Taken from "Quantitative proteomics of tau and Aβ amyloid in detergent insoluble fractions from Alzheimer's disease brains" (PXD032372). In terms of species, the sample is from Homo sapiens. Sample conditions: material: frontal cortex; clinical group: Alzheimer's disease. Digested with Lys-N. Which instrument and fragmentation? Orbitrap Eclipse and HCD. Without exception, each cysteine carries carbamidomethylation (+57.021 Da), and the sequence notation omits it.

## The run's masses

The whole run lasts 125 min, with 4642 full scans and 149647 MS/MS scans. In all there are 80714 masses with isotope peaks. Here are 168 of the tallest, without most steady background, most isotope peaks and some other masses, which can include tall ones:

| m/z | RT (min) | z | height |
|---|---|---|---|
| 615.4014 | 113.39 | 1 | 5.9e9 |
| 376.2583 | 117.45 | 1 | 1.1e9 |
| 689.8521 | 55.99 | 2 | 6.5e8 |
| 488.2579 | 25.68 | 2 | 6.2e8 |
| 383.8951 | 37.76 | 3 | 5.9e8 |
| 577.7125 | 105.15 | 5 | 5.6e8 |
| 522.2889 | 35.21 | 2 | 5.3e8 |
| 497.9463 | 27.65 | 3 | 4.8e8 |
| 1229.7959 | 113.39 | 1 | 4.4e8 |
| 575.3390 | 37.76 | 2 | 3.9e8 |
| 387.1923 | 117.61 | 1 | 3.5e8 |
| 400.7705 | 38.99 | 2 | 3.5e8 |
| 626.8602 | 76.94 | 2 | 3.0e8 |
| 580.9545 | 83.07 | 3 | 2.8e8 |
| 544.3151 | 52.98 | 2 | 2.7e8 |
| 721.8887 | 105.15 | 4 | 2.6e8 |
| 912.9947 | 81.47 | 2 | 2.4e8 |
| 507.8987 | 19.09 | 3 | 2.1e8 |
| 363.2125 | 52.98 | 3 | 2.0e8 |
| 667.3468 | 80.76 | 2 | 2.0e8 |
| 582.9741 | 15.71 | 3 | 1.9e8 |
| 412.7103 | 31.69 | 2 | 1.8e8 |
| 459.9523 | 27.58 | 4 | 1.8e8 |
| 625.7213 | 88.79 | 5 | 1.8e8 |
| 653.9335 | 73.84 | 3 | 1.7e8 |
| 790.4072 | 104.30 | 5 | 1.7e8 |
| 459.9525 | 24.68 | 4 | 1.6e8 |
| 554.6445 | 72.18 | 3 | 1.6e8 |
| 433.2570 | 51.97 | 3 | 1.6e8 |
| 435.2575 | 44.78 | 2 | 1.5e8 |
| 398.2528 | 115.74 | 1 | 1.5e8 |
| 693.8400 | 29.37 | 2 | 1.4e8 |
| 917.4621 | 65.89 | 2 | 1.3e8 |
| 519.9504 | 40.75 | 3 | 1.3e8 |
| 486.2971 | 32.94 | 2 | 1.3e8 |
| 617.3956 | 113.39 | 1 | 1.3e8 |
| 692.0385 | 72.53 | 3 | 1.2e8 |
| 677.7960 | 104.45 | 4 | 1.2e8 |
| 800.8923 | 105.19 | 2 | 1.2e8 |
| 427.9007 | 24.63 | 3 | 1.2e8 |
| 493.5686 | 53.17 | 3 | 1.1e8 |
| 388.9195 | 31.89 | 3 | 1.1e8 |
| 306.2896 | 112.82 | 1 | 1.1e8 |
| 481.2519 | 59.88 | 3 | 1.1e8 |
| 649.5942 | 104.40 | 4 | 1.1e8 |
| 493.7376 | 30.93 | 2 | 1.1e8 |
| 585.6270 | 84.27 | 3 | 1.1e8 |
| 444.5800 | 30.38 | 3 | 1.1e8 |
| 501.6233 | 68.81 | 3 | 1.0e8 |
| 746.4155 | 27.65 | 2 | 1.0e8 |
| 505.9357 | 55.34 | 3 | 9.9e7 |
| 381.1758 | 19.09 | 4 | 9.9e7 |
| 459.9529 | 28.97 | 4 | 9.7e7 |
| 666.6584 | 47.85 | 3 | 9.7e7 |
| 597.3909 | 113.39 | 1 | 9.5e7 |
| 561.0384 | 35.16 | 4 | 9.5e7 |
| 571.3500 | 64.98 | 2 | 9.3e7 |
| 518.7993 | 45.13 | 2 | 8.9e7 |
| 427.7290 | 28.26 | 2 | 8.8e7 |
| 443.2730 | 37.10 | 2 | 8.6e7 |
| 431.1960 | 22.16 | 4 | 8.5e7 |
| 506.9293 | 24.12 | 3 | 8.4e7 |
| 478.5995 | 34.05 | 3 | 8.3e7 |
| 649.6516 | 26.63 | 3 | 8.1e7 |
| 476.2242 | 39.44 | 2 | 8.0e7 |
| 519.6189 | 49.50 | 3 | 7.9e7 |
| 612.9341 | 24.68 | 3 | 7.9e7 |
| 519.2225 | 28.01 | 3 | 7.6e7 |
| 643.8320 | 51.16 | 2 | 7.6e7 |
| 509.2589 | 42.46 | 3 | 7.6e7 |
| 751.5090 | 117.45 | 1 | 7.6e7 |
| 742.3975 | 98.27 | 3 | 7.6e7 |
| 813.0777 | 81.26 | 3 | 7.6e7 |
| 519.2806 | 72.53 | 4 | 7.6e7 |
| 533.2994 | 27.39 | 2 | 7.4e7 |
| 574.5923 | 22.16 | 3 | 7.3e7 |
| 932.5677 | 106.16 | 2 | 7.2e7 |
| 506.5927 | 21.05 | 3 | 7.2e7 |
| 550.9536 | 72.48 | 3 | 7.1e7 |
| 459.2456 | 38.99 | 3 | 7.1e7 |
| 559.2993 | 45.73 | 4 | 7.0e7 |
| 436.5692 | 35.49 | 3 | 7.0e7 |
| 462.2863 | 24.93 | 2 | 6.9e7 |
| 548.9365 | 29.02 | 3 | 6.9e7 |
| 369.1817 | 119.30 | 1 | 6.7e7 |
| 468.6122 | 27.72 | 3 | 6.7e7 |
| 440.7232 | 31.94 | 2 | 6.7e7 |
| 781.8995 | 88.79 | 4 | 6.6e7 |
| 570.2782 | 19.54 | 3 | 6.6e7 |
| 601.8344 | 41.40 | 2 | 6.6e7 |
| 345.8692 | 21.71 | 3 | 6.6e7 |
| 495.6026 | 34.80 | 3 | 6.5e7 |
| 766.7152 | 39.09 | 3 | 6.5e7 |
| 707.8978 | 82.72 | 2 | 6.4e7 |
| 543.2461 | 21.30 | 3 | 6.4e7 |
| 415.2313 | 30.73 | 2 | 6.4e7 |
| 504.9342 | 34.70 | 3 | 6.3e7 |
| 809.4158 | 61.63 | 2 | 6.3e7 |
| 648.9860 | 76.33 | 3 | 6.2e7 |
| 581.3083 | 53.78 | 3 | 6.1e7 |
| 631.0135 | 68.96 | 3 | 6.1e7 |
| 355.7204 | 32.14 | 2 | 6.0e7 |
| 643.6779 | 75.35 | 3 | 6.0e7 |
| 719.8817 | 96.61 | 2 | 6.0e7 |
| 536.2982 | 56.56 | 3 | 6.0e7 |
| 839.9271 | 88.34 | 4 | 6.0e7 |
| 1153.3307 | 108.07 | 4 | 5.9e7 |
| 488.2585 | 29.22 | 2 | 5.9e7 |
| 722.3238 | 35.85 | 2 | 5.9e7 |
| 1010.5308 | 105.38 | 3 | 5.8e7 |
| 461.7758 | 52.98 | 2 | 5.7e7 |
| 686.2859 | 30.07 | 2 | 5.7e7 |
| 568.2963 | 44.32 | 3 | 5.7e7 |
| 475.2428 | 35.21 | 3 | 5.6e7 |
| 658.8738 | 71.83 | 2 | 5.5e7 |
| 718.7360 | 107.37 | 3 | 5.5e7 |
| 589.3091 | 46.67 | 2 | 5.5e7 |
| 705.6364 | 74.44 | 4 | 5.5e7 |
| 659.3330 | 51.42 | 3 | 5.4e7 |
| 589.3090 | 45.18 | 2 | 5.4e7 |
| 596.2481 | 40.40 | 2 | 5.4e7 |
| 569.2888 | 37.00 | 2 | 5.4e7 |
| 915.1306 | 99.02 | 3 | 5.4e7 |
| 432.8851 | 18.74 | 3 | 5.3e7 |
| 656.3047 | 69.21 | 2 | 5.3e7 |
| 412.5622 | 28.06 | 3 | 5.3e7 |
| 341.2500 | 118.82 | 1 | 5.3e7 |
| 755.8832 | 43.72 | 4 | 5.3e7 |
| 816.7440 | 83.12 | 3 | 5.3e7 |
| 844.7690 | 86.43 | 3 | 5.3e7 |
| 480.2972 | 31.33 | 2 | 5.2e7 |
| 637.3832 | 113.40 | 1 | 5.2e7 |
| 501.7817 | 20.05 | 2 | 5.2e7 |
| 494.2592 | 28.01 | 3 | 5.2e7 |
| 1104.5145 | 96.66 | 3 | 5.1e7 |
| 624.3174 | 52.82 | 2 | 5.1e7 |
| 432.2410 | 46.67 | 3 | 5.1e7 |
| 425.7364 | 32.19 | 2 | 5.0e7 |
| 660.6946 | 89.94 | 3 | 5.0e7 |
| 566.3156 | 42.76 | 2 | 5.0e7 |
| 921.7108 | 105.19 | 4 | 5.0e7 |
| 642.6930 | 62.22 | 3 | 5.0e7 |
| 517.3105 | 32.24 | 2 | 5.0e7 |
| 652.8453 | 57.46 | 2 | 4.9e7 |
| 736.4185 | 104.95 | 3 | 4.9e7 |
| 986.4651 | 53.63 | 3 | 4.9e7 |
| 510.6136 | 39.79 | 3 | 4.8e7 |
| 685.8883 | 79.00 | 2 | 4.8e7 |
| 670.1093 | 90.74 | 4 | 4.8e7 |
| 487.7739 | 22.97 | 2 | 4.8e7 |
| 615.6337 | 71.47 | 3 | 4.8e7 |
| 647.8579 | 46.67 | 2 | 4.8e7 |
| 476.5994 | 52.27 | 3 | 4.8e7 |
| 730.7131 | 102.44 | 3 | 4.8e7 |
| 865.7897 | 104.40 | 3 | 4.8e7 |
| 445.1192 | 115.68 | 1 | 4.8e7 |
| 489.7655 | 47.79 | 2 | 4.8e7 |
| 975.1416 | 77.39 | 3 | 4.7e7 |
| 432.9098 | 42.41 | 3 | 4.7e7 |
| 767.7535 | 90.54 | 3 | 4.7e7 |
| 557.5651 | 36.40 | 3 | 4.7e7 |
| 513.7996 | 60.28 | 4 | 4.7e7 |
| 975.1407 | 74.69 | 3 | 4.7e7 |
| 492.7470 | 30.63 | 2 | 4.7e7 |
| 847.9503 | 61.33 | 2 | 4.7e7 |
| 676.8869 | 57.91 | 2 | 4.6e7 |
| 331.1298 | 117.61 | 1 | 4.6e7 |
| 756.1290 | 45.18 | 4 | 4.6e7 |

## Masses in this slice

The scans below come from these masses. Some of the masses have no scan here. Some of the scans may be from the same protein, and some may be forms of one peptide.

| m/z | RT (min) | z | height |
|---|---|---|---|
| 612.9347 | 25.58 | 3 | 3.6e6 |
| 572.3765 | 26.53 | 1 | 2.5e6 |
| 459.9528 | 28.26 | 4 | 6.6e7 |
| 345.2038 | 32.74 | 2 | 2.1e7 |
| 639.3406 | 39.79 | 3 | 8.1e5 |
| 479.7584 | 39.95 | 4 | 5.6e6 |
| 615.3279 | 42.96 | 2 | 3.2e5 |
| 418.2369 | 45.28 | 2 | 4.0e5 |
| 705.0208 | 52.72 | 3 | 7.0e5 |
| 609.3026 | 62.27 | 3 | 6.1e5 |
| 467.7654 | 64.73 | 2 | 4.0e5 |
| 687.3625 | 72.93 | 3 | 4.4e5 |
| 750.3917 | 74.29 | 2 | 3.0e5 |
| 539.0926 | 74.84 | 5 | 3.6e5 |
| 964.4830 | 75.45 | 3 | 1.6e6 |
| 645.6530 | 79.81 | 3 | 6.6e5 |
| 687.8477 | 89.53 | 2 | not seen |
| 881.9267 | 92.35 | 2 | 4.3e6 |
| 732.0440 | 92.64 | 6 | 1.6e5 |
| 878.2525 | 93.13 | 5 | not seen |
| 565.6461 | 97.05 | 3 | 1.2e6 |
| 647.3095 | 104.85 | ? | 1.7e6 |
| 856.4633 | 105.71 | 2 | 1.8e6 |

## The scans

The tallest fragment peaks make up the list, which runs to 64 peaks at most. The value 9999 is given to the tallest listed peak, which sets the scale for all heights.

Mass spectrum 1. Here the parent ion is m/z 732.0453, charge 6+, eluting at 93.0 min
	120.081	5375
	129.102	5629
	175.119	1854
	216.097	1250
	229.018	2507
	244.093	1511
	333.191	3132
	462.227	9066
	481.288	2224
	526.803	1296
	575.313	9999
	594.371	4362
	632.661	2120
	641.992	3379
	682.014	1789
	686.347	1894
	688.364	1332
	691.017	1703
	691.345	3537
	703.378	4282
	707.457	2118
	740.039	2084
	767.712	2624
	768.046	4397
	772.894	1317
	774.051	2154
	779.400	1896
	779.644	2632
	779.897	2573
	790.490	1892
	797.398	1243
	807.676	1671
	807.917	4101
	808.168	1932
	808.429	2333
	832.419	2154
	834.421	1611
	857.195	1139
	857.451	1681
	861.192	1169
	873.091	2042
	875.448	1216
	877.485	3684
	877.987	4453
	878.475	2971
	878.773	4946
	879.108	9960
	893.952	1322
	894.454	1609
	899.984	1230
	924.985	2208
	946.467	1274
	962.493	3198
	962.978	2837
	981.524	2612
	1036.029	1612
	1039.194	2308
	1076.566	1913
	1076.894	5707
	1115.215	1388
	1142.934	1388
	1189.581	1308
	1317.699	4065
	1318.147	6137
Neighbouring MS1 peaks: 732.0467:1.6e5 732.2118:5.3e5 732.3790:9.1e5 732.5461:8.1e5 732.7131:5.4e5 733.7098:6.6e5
Peak labels:
y1 +R	175.119
y3 +SA	333.191
y4 +E	462.227
y5 +L	575.313
y6 +Q	703.378
y7 +E	832.419
y8 +N	946.467
y15++	877.485
y25+++	981.524
b15++	893.952
b16++ +H	962.493
b16+++	641.992
b17++ +F	1036.029
b17+++	691.017
b18+++ +F	740.039
b22+++	878.773
b27+++	1076.566
y6-NH3	686.347
int PRNI	481.288
int PRNILL	707.457
imm. F	120.081
y15++ isotope	877.987
b22+++ isotope	879.108
b15++ isotope	894.454
b27+++ isotope	1076.894
Top candidate: KEPRWDQSTFIGRANHFFTVTDPRNILLTNEQLESAR
Match probability: 90%
Source protein: Sideroflexin-1 (SFXN1, Q9H9B4)

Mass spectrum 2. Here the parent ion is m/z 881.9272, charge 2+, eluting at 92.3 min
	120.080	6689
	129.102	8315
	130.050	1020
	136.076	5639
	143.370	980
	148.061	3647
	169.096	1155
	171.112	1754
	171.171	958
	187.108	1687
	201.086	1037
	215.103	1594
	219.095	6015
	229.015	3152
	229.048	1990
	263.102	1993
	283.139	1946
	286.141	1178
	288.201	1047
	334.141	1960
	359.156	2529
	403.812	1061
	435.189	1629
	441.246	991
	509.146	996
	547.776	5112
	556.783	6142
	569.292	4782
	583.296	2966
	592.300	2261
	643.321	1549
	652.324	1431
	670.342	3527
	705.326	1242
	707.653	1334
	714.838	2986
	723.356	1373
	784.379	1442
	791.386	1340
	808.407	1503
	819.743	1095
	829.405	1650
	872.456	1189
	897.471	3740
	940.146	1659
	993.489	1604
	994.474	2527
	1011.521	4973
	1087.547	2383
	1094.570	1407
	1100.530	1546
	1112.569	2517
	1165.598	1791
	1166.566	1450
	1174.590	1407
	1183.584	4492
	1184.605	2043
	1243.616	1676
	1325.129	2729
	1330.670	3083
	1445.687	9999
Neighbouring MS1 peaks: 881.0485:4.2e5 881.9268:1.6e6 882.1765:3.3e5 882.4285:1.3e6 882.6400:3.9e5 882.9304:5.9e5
Peak labels:
y1 +E	148.061
y2 +A	219.095
b3 +KDD	359.156
b5 +PL	569.292
b6 +T	670.342
b7 +N	784.379
b8 +L	897.471
b9 +N	1011.521
b10 +T	1112.569
b10++	556.783
b11 +A	1183.584
b11++	592.300
b12 +F	1330.670
b13 +D	1445.687
b13++	723.356
b15++ +VA	808.407
y1-H2O	130.050
y2-H2O	201.086
b6-H2O	652.324
b9-H2O	993.489
b9-NH3	994.474
b10-H2O++	547.776
b11-H2O	1165.598
b11-NH3	1166.566
b11-H2O++	583.296
b13-NH3++	714.838
int VA	171.112
int DV-CO	187.108
int DV	215.103
int FD	263.102
int DVA	286.141
int AFD	334.141
int TAFD	435.189
imm. F	120.080
Top candidate: KDDPLTNLNTAFDVAE
Match probability: 99%
Source protein: Alpha-actinin-1 (ACTN1, P12814)

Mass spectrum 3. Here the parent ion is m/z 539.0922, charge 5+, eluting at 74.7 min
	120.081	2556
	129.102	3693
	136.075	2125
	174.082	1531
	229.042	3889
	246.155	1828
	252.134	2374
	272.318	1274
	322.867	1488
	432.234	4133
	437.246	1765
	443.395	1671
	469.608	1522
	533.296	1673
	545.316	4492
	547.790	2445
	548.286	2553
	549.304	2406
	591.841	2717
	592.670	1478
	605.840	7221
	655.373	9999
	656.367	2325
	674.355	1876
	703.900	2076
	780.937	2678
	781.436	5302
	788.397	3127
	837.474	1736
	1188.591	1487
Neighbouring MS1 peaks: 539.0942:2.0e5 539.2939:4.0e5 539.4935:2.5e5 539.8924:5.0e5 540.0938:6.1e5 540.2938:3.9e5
Peak labels:
y2 +RA	246.155
y3 +W	432.234
y4 +L	545.316
y5 +E	674.355
y6 +N	788.397
y10	1188.591
b9++	549.304
b10++ +I	605.840
b11++ +V	655.373
b11+++	437.246
b12++ +P	703.900
b12+++	469.608
b14++ +PG	780.937
b15++ +L	837.474
int PPG	252.134
imm. Y	136.075
Top candidate: KIVHDYRQGIVPPGLTENELWRA
Match probability: 99%
Source protein: Sideroflexin-1 (SFXN1, Q9H9B4)

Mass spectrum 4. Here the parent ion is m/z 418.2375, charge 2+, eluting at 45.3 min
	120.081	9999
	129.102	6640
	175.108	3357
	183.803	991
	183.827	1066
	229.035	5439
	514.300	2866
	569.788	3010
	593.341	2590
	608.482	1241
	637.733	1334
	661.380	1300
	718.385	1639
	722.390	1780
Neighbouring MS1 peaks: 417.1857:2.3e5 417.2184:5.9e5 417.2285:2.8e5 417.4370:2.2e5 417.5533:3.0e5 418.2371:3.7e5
Peak labels:
y2 +GV	175.108
b5	514.300
b6 +F	661.380
b7 +G	718.385
imm. F	120.081
Top candidate: KQTGVFGV
Match probability: 50%
Could also be: KAVTNFGV, 40%
More than one sequence is compatible with the scan.
Source protein: Active breakpoint cluster region-related protein (ABR, Q12979) (or a close relative), if the peptide is right

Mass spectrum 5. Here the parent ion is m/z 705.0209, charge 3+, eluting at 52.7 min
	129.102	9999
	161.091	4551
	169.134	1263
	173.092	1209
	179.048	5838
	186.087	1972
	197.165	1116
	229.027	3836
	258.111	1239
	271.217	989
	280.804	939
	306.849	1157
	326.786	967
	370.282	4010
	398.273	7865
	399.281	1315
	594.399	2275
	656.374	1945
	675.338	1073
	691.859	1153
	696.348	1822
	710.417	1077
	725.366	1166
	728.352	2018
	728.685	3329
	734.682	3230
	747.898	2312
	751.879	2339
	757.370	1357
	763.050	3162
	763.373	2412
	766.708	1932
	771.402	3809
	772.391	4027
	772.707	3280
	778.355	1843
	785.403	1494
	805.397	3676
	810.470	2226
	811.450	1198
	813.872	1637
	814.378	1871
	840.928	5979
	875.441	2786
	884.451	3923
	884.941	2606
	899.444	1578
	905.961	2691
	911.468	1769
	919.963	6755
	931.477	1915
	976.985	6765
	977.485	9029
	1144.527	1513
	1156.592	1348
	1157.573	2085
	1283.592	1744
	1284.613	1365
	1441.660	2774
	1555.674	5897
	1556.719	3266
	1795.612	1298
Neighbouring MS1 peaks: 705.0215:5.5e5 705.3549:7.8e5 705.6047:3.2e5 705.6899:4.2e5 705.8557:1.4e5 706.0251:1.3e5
Peak labels:
y2 +AA	161.091
b4	398.273
b6 +PV	594.399
b8 +TD	810.470
b14++	747.898
b16++ +GE	840.928
b17++ +S	884.451
b18++ +A	919.963
b19++ +N	976.985
y3-NH3	258.111
b17-H2O++	875.441
a4	370.282
b19++ isotope	977.485
Top candidate: KVGIPVTDEN[Deamidated]GNRLGESANAA
Match probability: 70%
Could also be: KVGIPVTDENGN[Deamidated]RLGESANAA, 10%
Same sequence; the site is what is uncertain.
Source protein: Sideroflexin-1 (SFXN1, Q9H9B4)

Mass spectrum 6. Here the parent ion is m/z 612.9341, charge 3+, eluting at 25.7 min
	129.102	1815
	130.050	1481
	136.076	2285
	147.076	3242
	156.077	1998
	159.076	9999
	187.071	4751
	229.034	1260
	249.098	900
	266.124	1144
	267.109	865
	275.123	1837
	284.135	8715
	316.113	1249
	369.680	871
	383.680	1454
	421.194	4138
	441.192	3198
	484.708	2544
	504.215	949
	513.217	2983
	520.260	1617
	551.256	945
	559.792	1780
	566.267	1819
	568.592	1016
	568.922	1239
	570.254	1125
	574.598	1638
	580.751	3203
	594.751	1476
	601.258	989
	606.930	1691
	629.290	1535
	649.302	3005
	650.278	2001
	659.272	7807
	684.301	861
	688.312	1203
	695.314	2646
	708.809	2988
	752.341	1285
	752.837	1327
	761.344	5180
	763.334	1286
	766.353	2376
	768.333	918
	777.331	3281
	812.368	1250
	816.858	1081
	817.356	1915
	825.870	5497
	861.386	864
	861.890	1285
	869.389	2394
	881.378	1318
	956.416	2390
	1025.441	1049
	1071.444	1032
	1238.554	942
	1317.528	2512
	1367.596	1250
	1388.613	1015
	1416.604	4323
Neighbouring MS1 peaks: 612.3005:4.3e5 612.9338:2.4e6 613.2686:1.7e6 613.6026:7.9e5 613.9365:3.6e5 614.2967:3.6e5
Peak labels:
y5	520.260
y6 +E	649.302
b10++	594.751
b11 +E	1317.528
b11++	659.272
precursor-H2O+++	606.930
Top candidate: KSWEDNQQGDEALDTT
Match probability: 60%
Source protein: Testican-2 (SPOCK2, Q92563), if the peptide is right

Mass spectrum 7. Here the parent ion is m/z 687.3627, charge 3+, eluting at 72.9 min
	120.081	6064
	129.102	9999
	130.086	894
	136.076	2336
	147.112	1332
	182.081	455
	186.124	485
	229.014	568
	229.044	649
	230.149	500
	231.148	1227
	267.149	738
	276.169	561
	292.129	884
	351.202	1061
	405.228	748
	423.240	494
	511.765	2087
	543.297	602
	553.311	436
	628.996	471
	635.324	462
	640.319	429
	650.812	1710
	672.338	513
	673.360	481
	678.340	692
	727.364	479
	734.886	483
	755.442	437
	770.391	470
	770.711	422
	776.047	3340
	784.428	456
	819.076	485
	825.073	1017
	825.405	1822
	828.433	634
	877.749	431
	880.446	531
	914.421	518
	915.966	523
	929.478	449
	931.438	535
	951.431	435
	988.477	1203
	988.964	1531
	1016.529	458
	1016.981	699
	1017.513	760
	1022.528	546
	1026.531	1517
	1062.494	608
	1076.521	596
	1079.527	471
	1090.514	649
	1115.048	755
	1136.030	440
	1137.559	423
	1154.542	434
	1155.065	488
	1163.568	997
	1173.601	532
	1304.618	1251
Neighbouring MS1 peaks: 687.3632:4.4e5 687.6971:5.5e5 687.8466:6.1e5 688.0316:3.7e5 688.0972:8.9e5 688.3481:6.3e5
Peak labels:
y2 +SW	292.129
y7	931.438
y14++	880.446
y15++ +A	915.966
b2 +KT	230.149
b14++	828.433
y7-NH3	914.421
b5-H2O	543.297
imm. F	120.081
imm. Y	136.076
Top candidate: KTAPYKNVNIQNFHISW
Match probability: 90%
Source protein: Alpha-actinin-1 (ACTN1, P12814)

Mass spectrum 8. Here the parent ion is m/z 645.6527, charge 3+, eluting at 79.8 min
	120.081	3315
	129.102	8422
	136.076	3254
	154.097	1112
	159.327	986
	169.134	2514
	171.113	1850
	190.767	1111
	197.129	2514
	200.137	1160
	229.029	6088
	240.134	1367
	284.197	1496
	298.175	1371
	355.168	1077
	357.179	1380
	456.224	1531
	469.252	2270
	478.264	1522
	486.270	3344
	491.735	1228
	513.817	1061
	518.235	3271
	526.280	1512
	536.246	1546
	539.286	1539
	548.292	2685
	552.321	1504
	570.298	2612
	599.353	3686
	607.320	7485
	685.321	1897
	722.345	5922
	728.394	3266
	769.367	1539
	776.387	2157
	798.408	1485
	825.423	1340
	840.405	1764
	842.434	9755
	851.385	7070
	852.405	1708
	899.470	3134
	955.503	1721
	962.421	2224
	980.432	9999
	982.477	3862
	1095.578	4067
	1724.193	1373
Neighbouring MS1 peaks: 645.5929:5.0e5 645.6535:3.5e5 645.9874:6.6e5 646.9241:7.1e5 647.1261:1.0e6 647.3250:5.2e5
Peak labels:
y5	607.320
y6 +D	722.345
y7 +E	851.385
y8 +E	980.432
b2 +KA	200.137
b5 +GTQ	486.270
b6 +I	599.353
b7 +E	728.394
b8 +N	842.434
b9++ +I	478.264
y2-H2O	171.113
y8-H2O	962.421
b3-NH3	240.134
b3-H2O++	120.081
b8-NH3	825.423
b9-H2O++	469.252
int IEN	357.179
Top candidate: KAGTQIENIEEDFRDGL
Match probability: 99%
Source protein: Alpha-actinin-1 (ACTN1, P12814)

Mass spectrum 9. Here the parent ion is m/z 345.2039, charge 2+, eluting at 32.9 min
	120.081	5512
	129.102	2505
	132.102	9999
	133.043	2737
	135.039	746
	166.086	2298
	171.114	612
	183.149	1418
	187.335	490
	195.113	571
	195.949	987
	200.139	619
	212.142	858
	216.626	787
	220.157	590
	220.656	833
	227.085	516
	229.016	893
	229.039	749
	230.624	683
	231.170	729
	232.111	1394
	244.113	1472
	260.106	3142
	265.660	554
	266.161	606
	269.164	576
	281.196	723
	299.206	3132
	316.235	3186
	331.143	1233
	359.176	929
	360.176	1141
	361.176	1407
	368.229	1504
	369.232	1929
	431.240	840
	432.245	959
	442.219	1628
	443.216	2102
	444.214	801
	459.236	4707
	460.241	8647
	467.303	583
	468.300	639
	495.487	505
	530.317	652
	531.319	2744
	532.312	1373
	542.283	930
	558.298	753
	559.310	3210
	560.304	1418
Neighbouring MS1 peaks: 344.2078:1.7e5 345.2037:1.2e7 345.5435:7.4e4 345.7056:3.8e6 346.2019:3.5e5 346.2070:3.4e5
Peak labels: no assignments
Top candidate: unassigned

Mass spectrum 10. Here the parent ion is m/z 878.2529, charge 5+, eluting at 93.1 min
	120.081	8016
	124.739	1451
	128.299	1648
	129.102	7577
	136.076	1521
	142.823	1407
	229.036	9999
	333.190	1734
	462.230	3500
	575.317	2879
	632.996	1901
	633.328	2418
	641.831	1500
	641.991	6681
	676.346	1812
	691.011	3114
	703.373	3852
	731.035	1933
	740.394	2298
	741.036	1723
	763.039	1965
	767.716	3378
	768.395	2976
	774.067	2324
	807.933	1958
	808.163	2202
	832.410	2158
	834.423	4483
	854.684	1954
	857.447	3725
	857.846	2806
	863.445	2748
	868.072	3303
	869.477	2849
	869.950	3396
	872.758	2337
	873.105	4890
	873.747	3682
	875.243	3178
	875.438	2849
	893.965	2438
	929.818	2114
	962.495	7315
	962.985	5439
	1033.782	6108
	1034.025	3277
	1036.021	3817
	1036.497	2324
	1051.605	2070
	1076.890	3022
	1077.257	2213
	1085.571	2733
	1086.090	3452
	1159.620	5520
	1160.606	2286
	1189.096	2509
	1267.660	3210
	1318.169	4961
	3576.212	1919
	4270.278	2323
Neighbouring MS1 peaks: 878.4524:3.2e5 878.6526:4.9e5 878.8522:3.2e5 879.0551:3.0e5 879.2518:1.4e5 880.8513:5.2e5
The same neutral mass as scan 1, in a different charge state and at about the same time. The peaks in common include that scan's b16+++, b17++, b17+++, y3, y4, y5, y6 and y7.
Peak labels:
y3 +SAR	333.190
y4 +E	462.230
y5 +L	575.317
y6 +Q	703.373
y7 +E	832.410
y10 +LTN	1160.606
y19++	1085.571
b15++	893.965
b16++ +H	962.495
b16+++	641.991
b17++ +F	1036.021
b17+++	691.011
imm. F	120.081
Top candidate: KEPRWDQSTFIGRANHFFTVTDPRNILLTNEQLESAR
Match probability: 90%
Source protein: Sideroflexin-1 (SFXN1, Q9H9B4)

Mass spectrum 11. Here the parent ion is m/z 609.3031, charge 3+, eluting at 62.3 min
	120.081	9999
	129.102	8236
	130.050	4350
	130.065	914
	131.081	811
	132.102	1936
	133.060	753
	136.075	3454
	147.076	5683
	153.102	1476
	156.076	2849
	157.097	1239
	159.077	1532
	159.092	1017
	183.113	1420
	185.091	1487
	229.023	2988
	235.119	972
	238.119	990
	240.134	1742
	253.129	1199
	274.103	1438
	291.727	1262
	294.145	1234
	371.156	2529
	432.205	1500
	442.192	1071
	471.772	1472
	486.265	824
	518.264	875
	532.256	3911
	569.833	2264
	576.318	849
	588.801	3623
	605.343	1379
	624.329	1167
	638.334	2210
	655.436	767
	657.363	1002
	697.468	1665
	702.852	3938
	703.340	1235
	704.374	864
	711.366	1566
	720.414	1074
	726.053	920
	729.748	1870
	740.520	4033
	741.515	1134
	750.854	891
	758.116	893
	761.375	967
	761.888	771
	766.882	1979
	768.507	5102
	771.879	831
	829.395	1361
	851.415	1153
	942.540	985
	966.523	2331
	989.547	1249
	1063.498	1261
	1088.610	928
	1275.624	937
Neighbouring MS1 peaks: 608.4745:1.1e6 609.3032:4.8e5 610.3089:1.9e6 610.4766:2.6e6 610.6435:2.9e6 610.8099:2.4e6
Peak labels:
y1 +Q	147.076
y2 +F	294.145
b7	829.395
b9 +PH	1063.498
b9++	532.256
b10++ +L	588.801
b11++ +V	638.334
b12++ +E	702.852
b13++ +Q	766.882
y1-NH3	130.050
b2-H2O	240.134
int PHLVE	576.318
int PHLVEQ	704.374
imm. F	120.081
Top candidate: KELAEEEPHLVEQFQ
Match probability: 99%
Source protein: Peroxisomal biogenesis factor 19 (PEX19, P40855)

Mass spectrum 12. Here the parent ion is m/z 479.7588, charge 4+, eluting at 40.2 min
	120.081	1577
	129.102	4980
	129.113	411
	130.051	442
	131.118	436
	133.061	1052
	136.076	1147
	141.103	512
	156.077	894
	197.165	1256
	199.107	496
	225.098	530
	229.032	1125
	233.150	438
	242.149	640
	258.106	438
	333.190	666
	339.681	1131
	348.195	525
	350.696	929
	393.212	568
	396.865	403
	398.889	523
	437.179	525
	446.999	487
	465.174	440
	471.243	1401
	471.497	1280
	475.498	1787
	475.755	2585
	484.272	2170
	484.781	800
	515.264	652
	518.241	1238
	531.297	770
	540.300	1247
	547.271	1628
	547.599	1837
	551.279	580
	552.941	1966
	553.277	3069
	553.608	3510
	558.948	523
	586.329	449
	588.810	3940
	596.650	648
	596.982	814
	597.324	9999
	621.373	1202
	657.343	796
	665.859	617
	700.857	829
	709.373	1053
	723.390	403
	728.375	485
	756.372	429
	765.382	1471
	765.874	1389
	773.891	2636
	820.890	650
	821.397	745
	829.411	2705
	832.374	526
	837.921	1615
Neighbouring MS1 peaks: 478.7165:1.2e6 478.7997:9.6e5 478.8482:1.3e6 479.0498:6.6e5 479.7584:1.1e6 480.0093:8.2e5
Peak labels:
y1 +N	133.061
y7++	484.272
y9++ +PE	597.324
y10++ +H	665.859
y11++ +S	709.373
y12++ +E	773.891
y13++ +Q	837.921
y13+++	558.948
y14+++ +I	596.650
b5	586.329
b6 +H	723.390
y7-NH3++	475.755
y9-NH3++	588.810
y10-NH3++	657.343
y11-NH3++	700.857
y12-NH3++	765.382
y13-NH3++	829.411
precursor-NH3++++	475.498
int SH	225.098
int IQ	242.149
int QE	258.106
imm. F	120.081
imm. R	129.113
imm. Y	136.076
y14+++ isotope	596.982
Top candidate: KIQESHPELRRVYFN
Match probability: 99%
Source protein: Sideroflexin-1 (SFXN1, Q9H9B4)

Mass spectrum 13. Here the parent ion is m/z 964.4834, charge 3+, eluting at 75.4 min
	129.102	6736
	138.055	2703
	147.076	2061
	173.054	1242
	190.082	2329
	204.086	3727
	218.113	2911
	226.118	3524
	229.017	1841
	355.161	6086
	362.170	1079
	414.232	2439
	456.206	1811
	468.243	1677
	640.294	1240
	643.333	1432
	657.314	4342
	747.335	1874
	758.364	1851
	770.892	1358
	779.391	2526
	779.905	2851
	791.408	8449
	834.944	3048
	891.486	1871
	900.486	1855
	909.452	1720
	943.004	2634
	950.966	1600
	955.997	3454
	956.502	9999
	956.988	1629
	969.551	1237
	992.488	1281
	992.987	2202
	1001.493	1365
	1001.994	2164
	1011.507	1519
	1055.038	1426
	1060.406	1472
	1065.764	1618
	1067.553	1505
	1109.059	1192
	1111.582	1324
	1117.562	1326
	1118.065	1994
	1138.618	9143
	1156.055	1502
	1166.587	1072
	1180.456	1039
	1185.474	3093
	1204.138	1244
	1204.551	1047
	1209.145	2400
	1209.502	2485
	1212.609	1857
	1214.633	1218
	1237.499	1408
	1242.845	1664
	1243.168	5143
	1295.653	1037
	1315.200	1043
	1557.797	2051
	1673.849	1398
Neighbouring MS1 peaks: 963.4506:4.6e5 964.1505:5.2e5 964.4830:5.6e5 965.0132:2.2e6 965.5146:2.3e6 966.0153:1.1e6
Peak labels:
y2 +NG	190.082
y6	657.314
y7 +T	758.364
b8	969.551
b10 +NM	1214.633
b11++ +A	643.333
b14 +GTN	1557.797
b14++	779.391
b16++ +PY	909.452
b20++	1117.562
y2-NH3	173.054
y6-NH3	640.294
b17-H2O++	950.966
b18-H2O++	1001.493
b18-NH3++	1001.994
b20-NH3++	1109.059
b20++ isotope	1118.065
Top candidate: KIVQTYHVNMAGTNPYTTITPQEING isolated at M+1
Match probability: 90%
Source protein: Alpha-actinin-1 (ACTN1, P12814)

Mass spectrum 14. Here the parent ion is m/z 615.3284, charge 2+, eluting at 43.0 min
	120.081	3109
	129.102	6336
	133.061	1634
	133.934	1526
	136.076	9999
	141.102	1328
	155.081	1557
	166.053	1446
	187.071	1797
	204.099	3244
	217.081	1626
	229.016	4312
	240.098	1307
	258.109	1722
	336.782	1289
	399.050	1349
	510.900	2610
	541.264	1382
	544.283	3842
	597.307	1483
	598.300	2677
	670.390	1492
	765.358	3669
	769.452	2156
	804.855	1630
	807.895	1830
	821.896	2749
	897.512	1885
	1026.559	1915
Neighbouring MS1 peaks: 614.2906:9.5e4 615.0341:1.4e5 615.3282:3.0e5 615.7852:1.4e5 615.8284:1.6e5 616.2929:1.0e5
Peak labels:
y2 +GG	133.061
y3 +A	204.099
b6	670.390
b7 +V	769.452
b9 +AG	897.512
b10 +E	1026.559
Top candidate: KQSVLNVAGEAGG
Match probability: 90%
Source protein: Sodium-dependent neutral amino acid transporter SLC6A17 (SLC6A17, Q9H1V8)

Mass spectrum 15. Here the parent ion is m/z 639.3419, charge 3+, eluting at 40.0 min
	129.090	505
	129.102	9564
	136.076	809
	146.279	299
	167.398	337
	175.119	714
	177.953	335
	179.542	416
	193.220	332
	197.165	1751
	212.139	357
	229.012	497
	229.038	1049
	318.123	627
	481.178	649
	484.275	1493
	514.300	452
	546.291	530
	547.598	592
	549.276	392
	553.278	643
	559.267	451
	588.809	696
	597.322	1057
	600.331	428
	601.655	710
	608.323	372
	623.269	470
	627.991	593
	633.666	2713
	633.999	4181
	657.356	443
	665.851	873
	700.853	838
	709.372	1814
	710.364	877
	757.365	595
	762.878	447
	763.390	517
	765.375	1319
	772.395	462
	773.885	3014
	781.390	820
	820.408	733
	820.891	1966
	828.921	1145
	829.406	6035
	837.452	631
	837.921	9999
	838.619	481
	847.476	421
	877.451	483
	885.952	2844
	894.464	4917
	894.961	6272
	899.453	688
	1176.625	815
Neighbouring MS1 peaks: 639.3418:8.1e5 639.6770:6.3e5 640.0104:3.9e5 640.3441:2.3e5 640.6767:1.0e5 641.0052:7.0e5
The same neutral mass as scan 12, in a different charge state and at about the same time. Shared peaks include that scan's y7++, y9++, y10++, y11++, y12++ and y13++.
Peak labels:
y7++	484.275
y9++ +PE	597.322
y10++ +H	665.851
y11++ +S	709.372
y12++ +E	773.885
y13++ +Q	837.921
y14++ +I	894.464
y6-NH3	837.452
y9-NH3	1176.625
y9-NH3++	588.809
y11-NH3++	700.853
y12-NH3++	765.375
y13-H2O++	828.921
y13-NH3++	829.406
y14-NH3++	885.952
precursor-NH3+++	633.666
imm. Y	136.076
precursor-NH3+++ isotope	633.999
y14++ isotope	894.961
Top candidate: KIQESHPELRRVYFN
Match probability: 99%
Source protein: Sideroflexin-1 (SFXN1, Q9H9B4)

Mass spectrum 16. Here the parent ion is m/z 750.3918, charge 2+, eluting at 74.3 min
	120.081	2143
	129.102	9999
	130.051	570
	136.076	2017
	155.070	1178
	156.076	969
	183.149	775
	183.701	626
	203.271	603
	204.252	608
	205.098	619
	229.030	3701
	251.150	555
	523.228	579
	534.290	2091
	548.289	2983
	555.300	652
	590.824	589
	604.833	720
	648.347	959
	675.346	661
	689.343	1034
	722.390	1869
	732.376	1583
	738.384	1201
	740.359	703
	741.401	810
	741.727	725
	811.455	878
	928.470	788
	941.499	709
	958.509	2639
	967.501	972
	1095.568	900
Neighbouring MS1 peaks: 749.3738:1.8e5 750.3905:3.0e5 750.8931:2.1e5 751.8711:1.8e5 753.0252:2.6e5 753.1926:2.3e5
Peak labels:
y1 +W	205.098
y5	689.343
b8	958.509
b9 +H	1095.568
b9++	548.289
b10++ +I	604.833
b11++ +S	648.347
imm. F	120.081
Top candidate: KNVNIQNFHISW
Match probability: 90%
Source protein: Alpha-actinin-1 (ACTN1, P12814)

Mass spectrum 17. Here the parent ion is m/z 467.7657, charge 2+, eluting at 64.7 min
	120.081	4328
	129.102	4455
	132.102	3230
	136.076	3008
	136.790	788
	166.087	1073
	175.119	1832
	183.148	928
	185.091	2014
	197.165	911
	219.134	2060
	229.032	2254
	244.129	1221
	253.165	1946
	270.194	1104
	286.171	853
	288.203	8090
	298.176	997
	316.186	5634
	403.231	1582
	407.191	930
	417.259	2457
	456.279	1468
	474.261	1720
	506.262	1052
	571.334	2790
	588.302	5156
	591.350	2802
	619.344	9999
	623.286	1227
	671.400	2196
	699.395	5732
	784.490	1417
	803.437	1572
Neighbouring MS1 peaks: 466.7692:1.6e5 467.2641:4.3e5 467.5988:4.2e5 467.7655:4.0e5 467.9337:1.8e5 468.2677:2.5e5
Peak labels:
y1 +L	132.102
y2 +S	219.134
y3 +P	316.186
b2 +KD	244.129
b4 +VL	456.279
b5 +Y	619.344
b7 +PS	803.437
y3-H2O	298.176
a5	591.350
imm. Y	136.076
Top candidate: KDVLYPSL
Match probability: 99%
Source protein: Peroxisomal biogenesis factor 19 (PEX19, P40855)

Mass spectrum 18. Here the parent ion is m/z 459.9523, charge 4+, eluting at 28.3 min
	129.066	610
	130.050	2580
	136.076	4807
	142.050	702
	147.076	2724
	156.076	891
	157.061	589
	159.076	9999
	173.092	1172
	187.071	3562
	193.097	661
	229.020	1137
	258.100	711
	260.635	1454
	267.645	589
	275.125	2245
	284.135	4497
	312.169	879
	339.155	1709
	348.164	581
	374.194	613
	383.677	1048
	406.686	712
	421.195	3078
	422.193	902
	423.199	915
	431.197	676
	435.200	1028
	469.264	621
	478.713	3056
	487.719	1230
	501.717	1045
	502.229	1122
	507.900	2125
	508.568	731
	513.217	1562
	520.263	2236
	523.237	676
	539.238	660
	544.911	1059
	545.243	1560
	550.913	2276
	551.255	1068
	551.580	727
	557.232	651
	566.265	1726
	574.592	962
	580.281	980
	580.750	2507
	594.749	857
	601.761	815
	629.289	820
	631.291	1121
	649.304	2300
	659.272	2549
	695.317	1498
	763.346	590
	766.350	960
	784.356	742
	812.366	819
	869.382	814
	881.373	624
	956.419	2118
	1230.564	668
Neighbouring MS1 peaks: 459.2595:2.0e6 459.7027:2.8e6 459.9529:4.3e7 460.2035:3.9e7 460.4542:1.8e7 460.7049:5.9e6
Peak labels:
y5	520.263
y6 +E	649.304
b10++	594.749
b11++ +E	659.272
y6-H2O	631.291
b3-NH3++	193.097
Top candidate: KSWEDNQQGDEALDTT
Match probability: 60%
Source protein: Testican-2 (SPOCK2, Q92563), if the peptide is right

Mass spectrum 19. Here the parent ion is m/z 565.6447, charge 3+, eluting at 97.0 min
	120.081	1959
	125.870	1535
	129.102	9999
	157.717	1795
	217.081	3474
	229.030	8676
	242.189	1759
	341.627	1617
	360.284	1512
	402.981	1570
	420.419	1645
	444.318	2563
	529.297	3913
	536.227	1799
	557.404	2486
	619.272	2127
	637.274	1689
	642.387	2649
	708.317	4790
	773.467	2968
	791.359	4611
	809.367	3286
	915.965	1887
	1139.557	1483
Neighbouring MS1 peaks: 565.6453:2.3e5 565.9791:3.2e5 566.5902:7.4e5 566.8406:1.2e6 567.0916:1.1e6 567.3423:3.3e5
Peak labels:
y4	444.318
y5 +I	557.404
y7 +SE	773.467
b4	536.227
b5 +T	637.274
b6 +A	708.317
b7 +T	809.367
b5-H2O	619.272
b7-H2O	791.359
Top candidate: KDYETATLSEIKALL
Match probability: 99%
Source protein: Alpha-actinin-1 (ACTN1, P12814)

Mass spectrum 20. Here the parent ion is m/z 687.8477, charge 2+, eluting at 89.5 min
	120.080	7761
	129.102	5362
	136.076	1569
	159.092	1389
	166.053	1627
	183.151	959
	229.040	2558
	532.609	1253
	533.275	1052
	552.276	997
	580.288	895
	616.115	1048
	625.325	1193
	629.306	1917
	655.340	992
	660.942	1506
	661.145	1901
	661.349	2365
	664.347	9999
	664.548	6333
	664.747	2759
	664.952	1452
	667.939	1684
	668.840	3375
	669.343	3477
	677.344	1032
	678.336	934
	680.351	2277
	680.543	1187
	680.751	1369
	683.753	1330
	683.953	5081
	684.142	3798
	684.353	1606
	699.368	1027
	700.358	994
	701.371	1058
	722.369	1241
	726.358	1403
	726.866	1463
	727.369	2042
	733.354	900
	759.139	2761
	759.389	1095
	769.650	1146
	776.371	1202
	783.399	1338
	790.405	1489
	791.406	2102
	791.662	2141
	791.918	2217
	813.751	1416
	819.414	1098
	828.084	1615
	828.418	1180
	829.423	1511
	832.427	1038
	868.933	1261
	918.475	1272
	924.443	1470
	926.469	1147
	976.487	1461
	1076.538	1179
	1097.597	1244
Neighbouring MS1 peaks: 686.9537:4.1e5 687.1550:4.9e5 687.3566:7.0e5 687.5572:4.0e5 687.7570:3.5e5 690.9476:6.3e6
Peak labels: no assignments
Top candidate: unidentified

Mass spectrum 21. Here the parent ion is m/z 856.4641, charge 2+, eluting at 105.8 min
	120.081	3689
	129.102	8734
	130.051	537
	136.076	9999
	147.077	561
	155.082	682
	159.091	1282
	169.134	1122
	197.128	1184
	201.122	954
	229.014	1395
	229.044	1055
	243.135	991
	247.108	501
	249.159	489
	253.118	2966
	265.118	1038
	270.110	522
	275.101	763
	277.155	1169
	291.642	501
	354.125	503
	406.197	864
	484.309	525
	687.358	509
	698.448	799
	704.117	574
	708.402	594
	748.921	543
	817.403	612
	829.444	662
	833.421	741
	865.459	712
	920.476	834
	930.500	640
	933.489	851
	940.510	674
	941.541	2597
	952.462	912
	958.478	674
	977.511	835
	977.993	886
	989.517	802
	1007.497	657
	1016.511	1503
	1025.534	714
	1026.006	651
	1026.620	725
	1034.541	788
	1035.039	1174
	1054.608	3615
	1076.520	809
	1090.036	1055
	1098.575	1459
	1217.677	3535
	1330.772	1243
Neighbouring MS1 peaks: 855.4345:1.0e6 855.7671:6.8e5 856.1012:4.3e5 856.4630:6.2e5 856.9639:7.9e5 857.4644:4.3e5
Peak labels:
y2 +YA	253.118
b4	484.309
b6 +TI	698.448
b8 +DQ	941.541
b9 +L	1054.608
b10 +Y	1217.677
b11 +L	1330.772
a9	1026.620
int YLE	406.197
imm. Y	136.076
Top candidate: KLLETIDQLYLEYA
Match probability: 99%
Source protein: Alpha-actinin-1 (ACTN1, P12814)

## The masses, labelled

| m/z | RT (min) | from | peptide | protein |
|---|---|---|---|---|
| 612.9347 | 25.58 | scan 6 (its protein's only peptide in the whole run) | KSWEDNQQGDEALDTT (uncertain) | SPOCK2, if the peptide is right (rests on one peptide) |
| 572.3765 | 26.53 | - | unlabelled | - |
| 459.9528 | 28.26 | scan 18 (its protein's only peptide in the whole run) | KSWEDNQQGDEALDTT (uncertain) | SPOCK2, if the peptide is right (rests on one peptide) |
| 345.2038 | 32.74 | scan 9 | unlabelled | - |
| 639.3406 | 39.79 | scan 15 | KIQESHPELRRVYFN | SFXN1 |
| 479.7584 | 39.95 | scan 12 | KIQESHPELRRVYFN | SFXN1 |
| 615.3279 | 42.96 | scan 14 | KQSVLNVAGEAGG | SLC6A17 |
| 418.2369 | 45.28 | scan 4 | KQTGVFGV (only a guess) | ABR (or a close relative), if the peptide is right |
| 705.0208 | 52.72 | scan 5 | KVGIPVTDEN[Deamidated]GNRLGESANAA (site uncertain) | SFXN1 |
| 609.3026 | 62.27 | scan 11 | KELAEEEPHLVEQFQ | PEX19 |
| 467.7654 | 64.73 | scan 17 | KDVLYPSL | PEX19 |
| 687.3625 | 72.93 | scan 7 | KTAPYKNVNIQNFHISW | ACTN1 |
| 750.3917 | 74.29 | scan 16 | KNVNIQNFHISW | ACTN1 |
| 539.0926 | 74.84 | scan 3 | KIVHDYRQGIVPPGLTENELWRA | SFXN1 |
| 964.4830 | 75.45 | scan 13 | KIVQTYHVNMAGTNPYTTITPQEING isolated at M+1 | ACTN1 |
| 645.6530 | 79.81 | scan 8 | KAGTQIENIEEDFRDGL | ACTN1 |
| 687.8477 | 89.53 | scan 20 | unlabelled | - |
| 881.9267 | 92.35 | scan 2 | KDDPLTNLNTAFDVAE | ACTN1 |
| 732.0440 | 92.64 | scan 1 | KEPRWDQSTFIGRANHFFTVTDPRNILLTNEQLESAR | SFXN1 |
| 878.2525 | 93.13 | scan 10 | KEPRWDQSTFIGRANHFFTVTDPRNILLTNEQLESAR | SFXN1 |
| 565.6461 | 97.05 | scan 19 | KDYETATLSEIKALL | ACTN1 |
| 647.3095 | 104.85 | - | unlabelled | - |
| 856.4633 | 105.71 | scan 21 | KLLETIDQLYLEYA | ACTN1 |

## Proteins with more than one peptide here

- Scans 1, 3, 5, 10, 12 and 15: 4 peptides of Sideroflexin-1 (SFXN1, Q9H9B4). These scans cover residues 12-71, 202-222 and 305-319 of its 322 residues.
- Scans 2, 7, 8, 13, 16, 19 and 21: 7 peptides of Alpha-actinin-1 (ACTN1, P12814). These scans cover residues 47-63, 157-173, 198-213, 420-434, 502-515 and 577-602 of its 892 residues.
- Scans 11 and 17: 2 peptides of Peroxisomal biogenesis factor 19 (PEX19, P40855). These scans cover residues 92-106 and 185-192 of its 299 residues.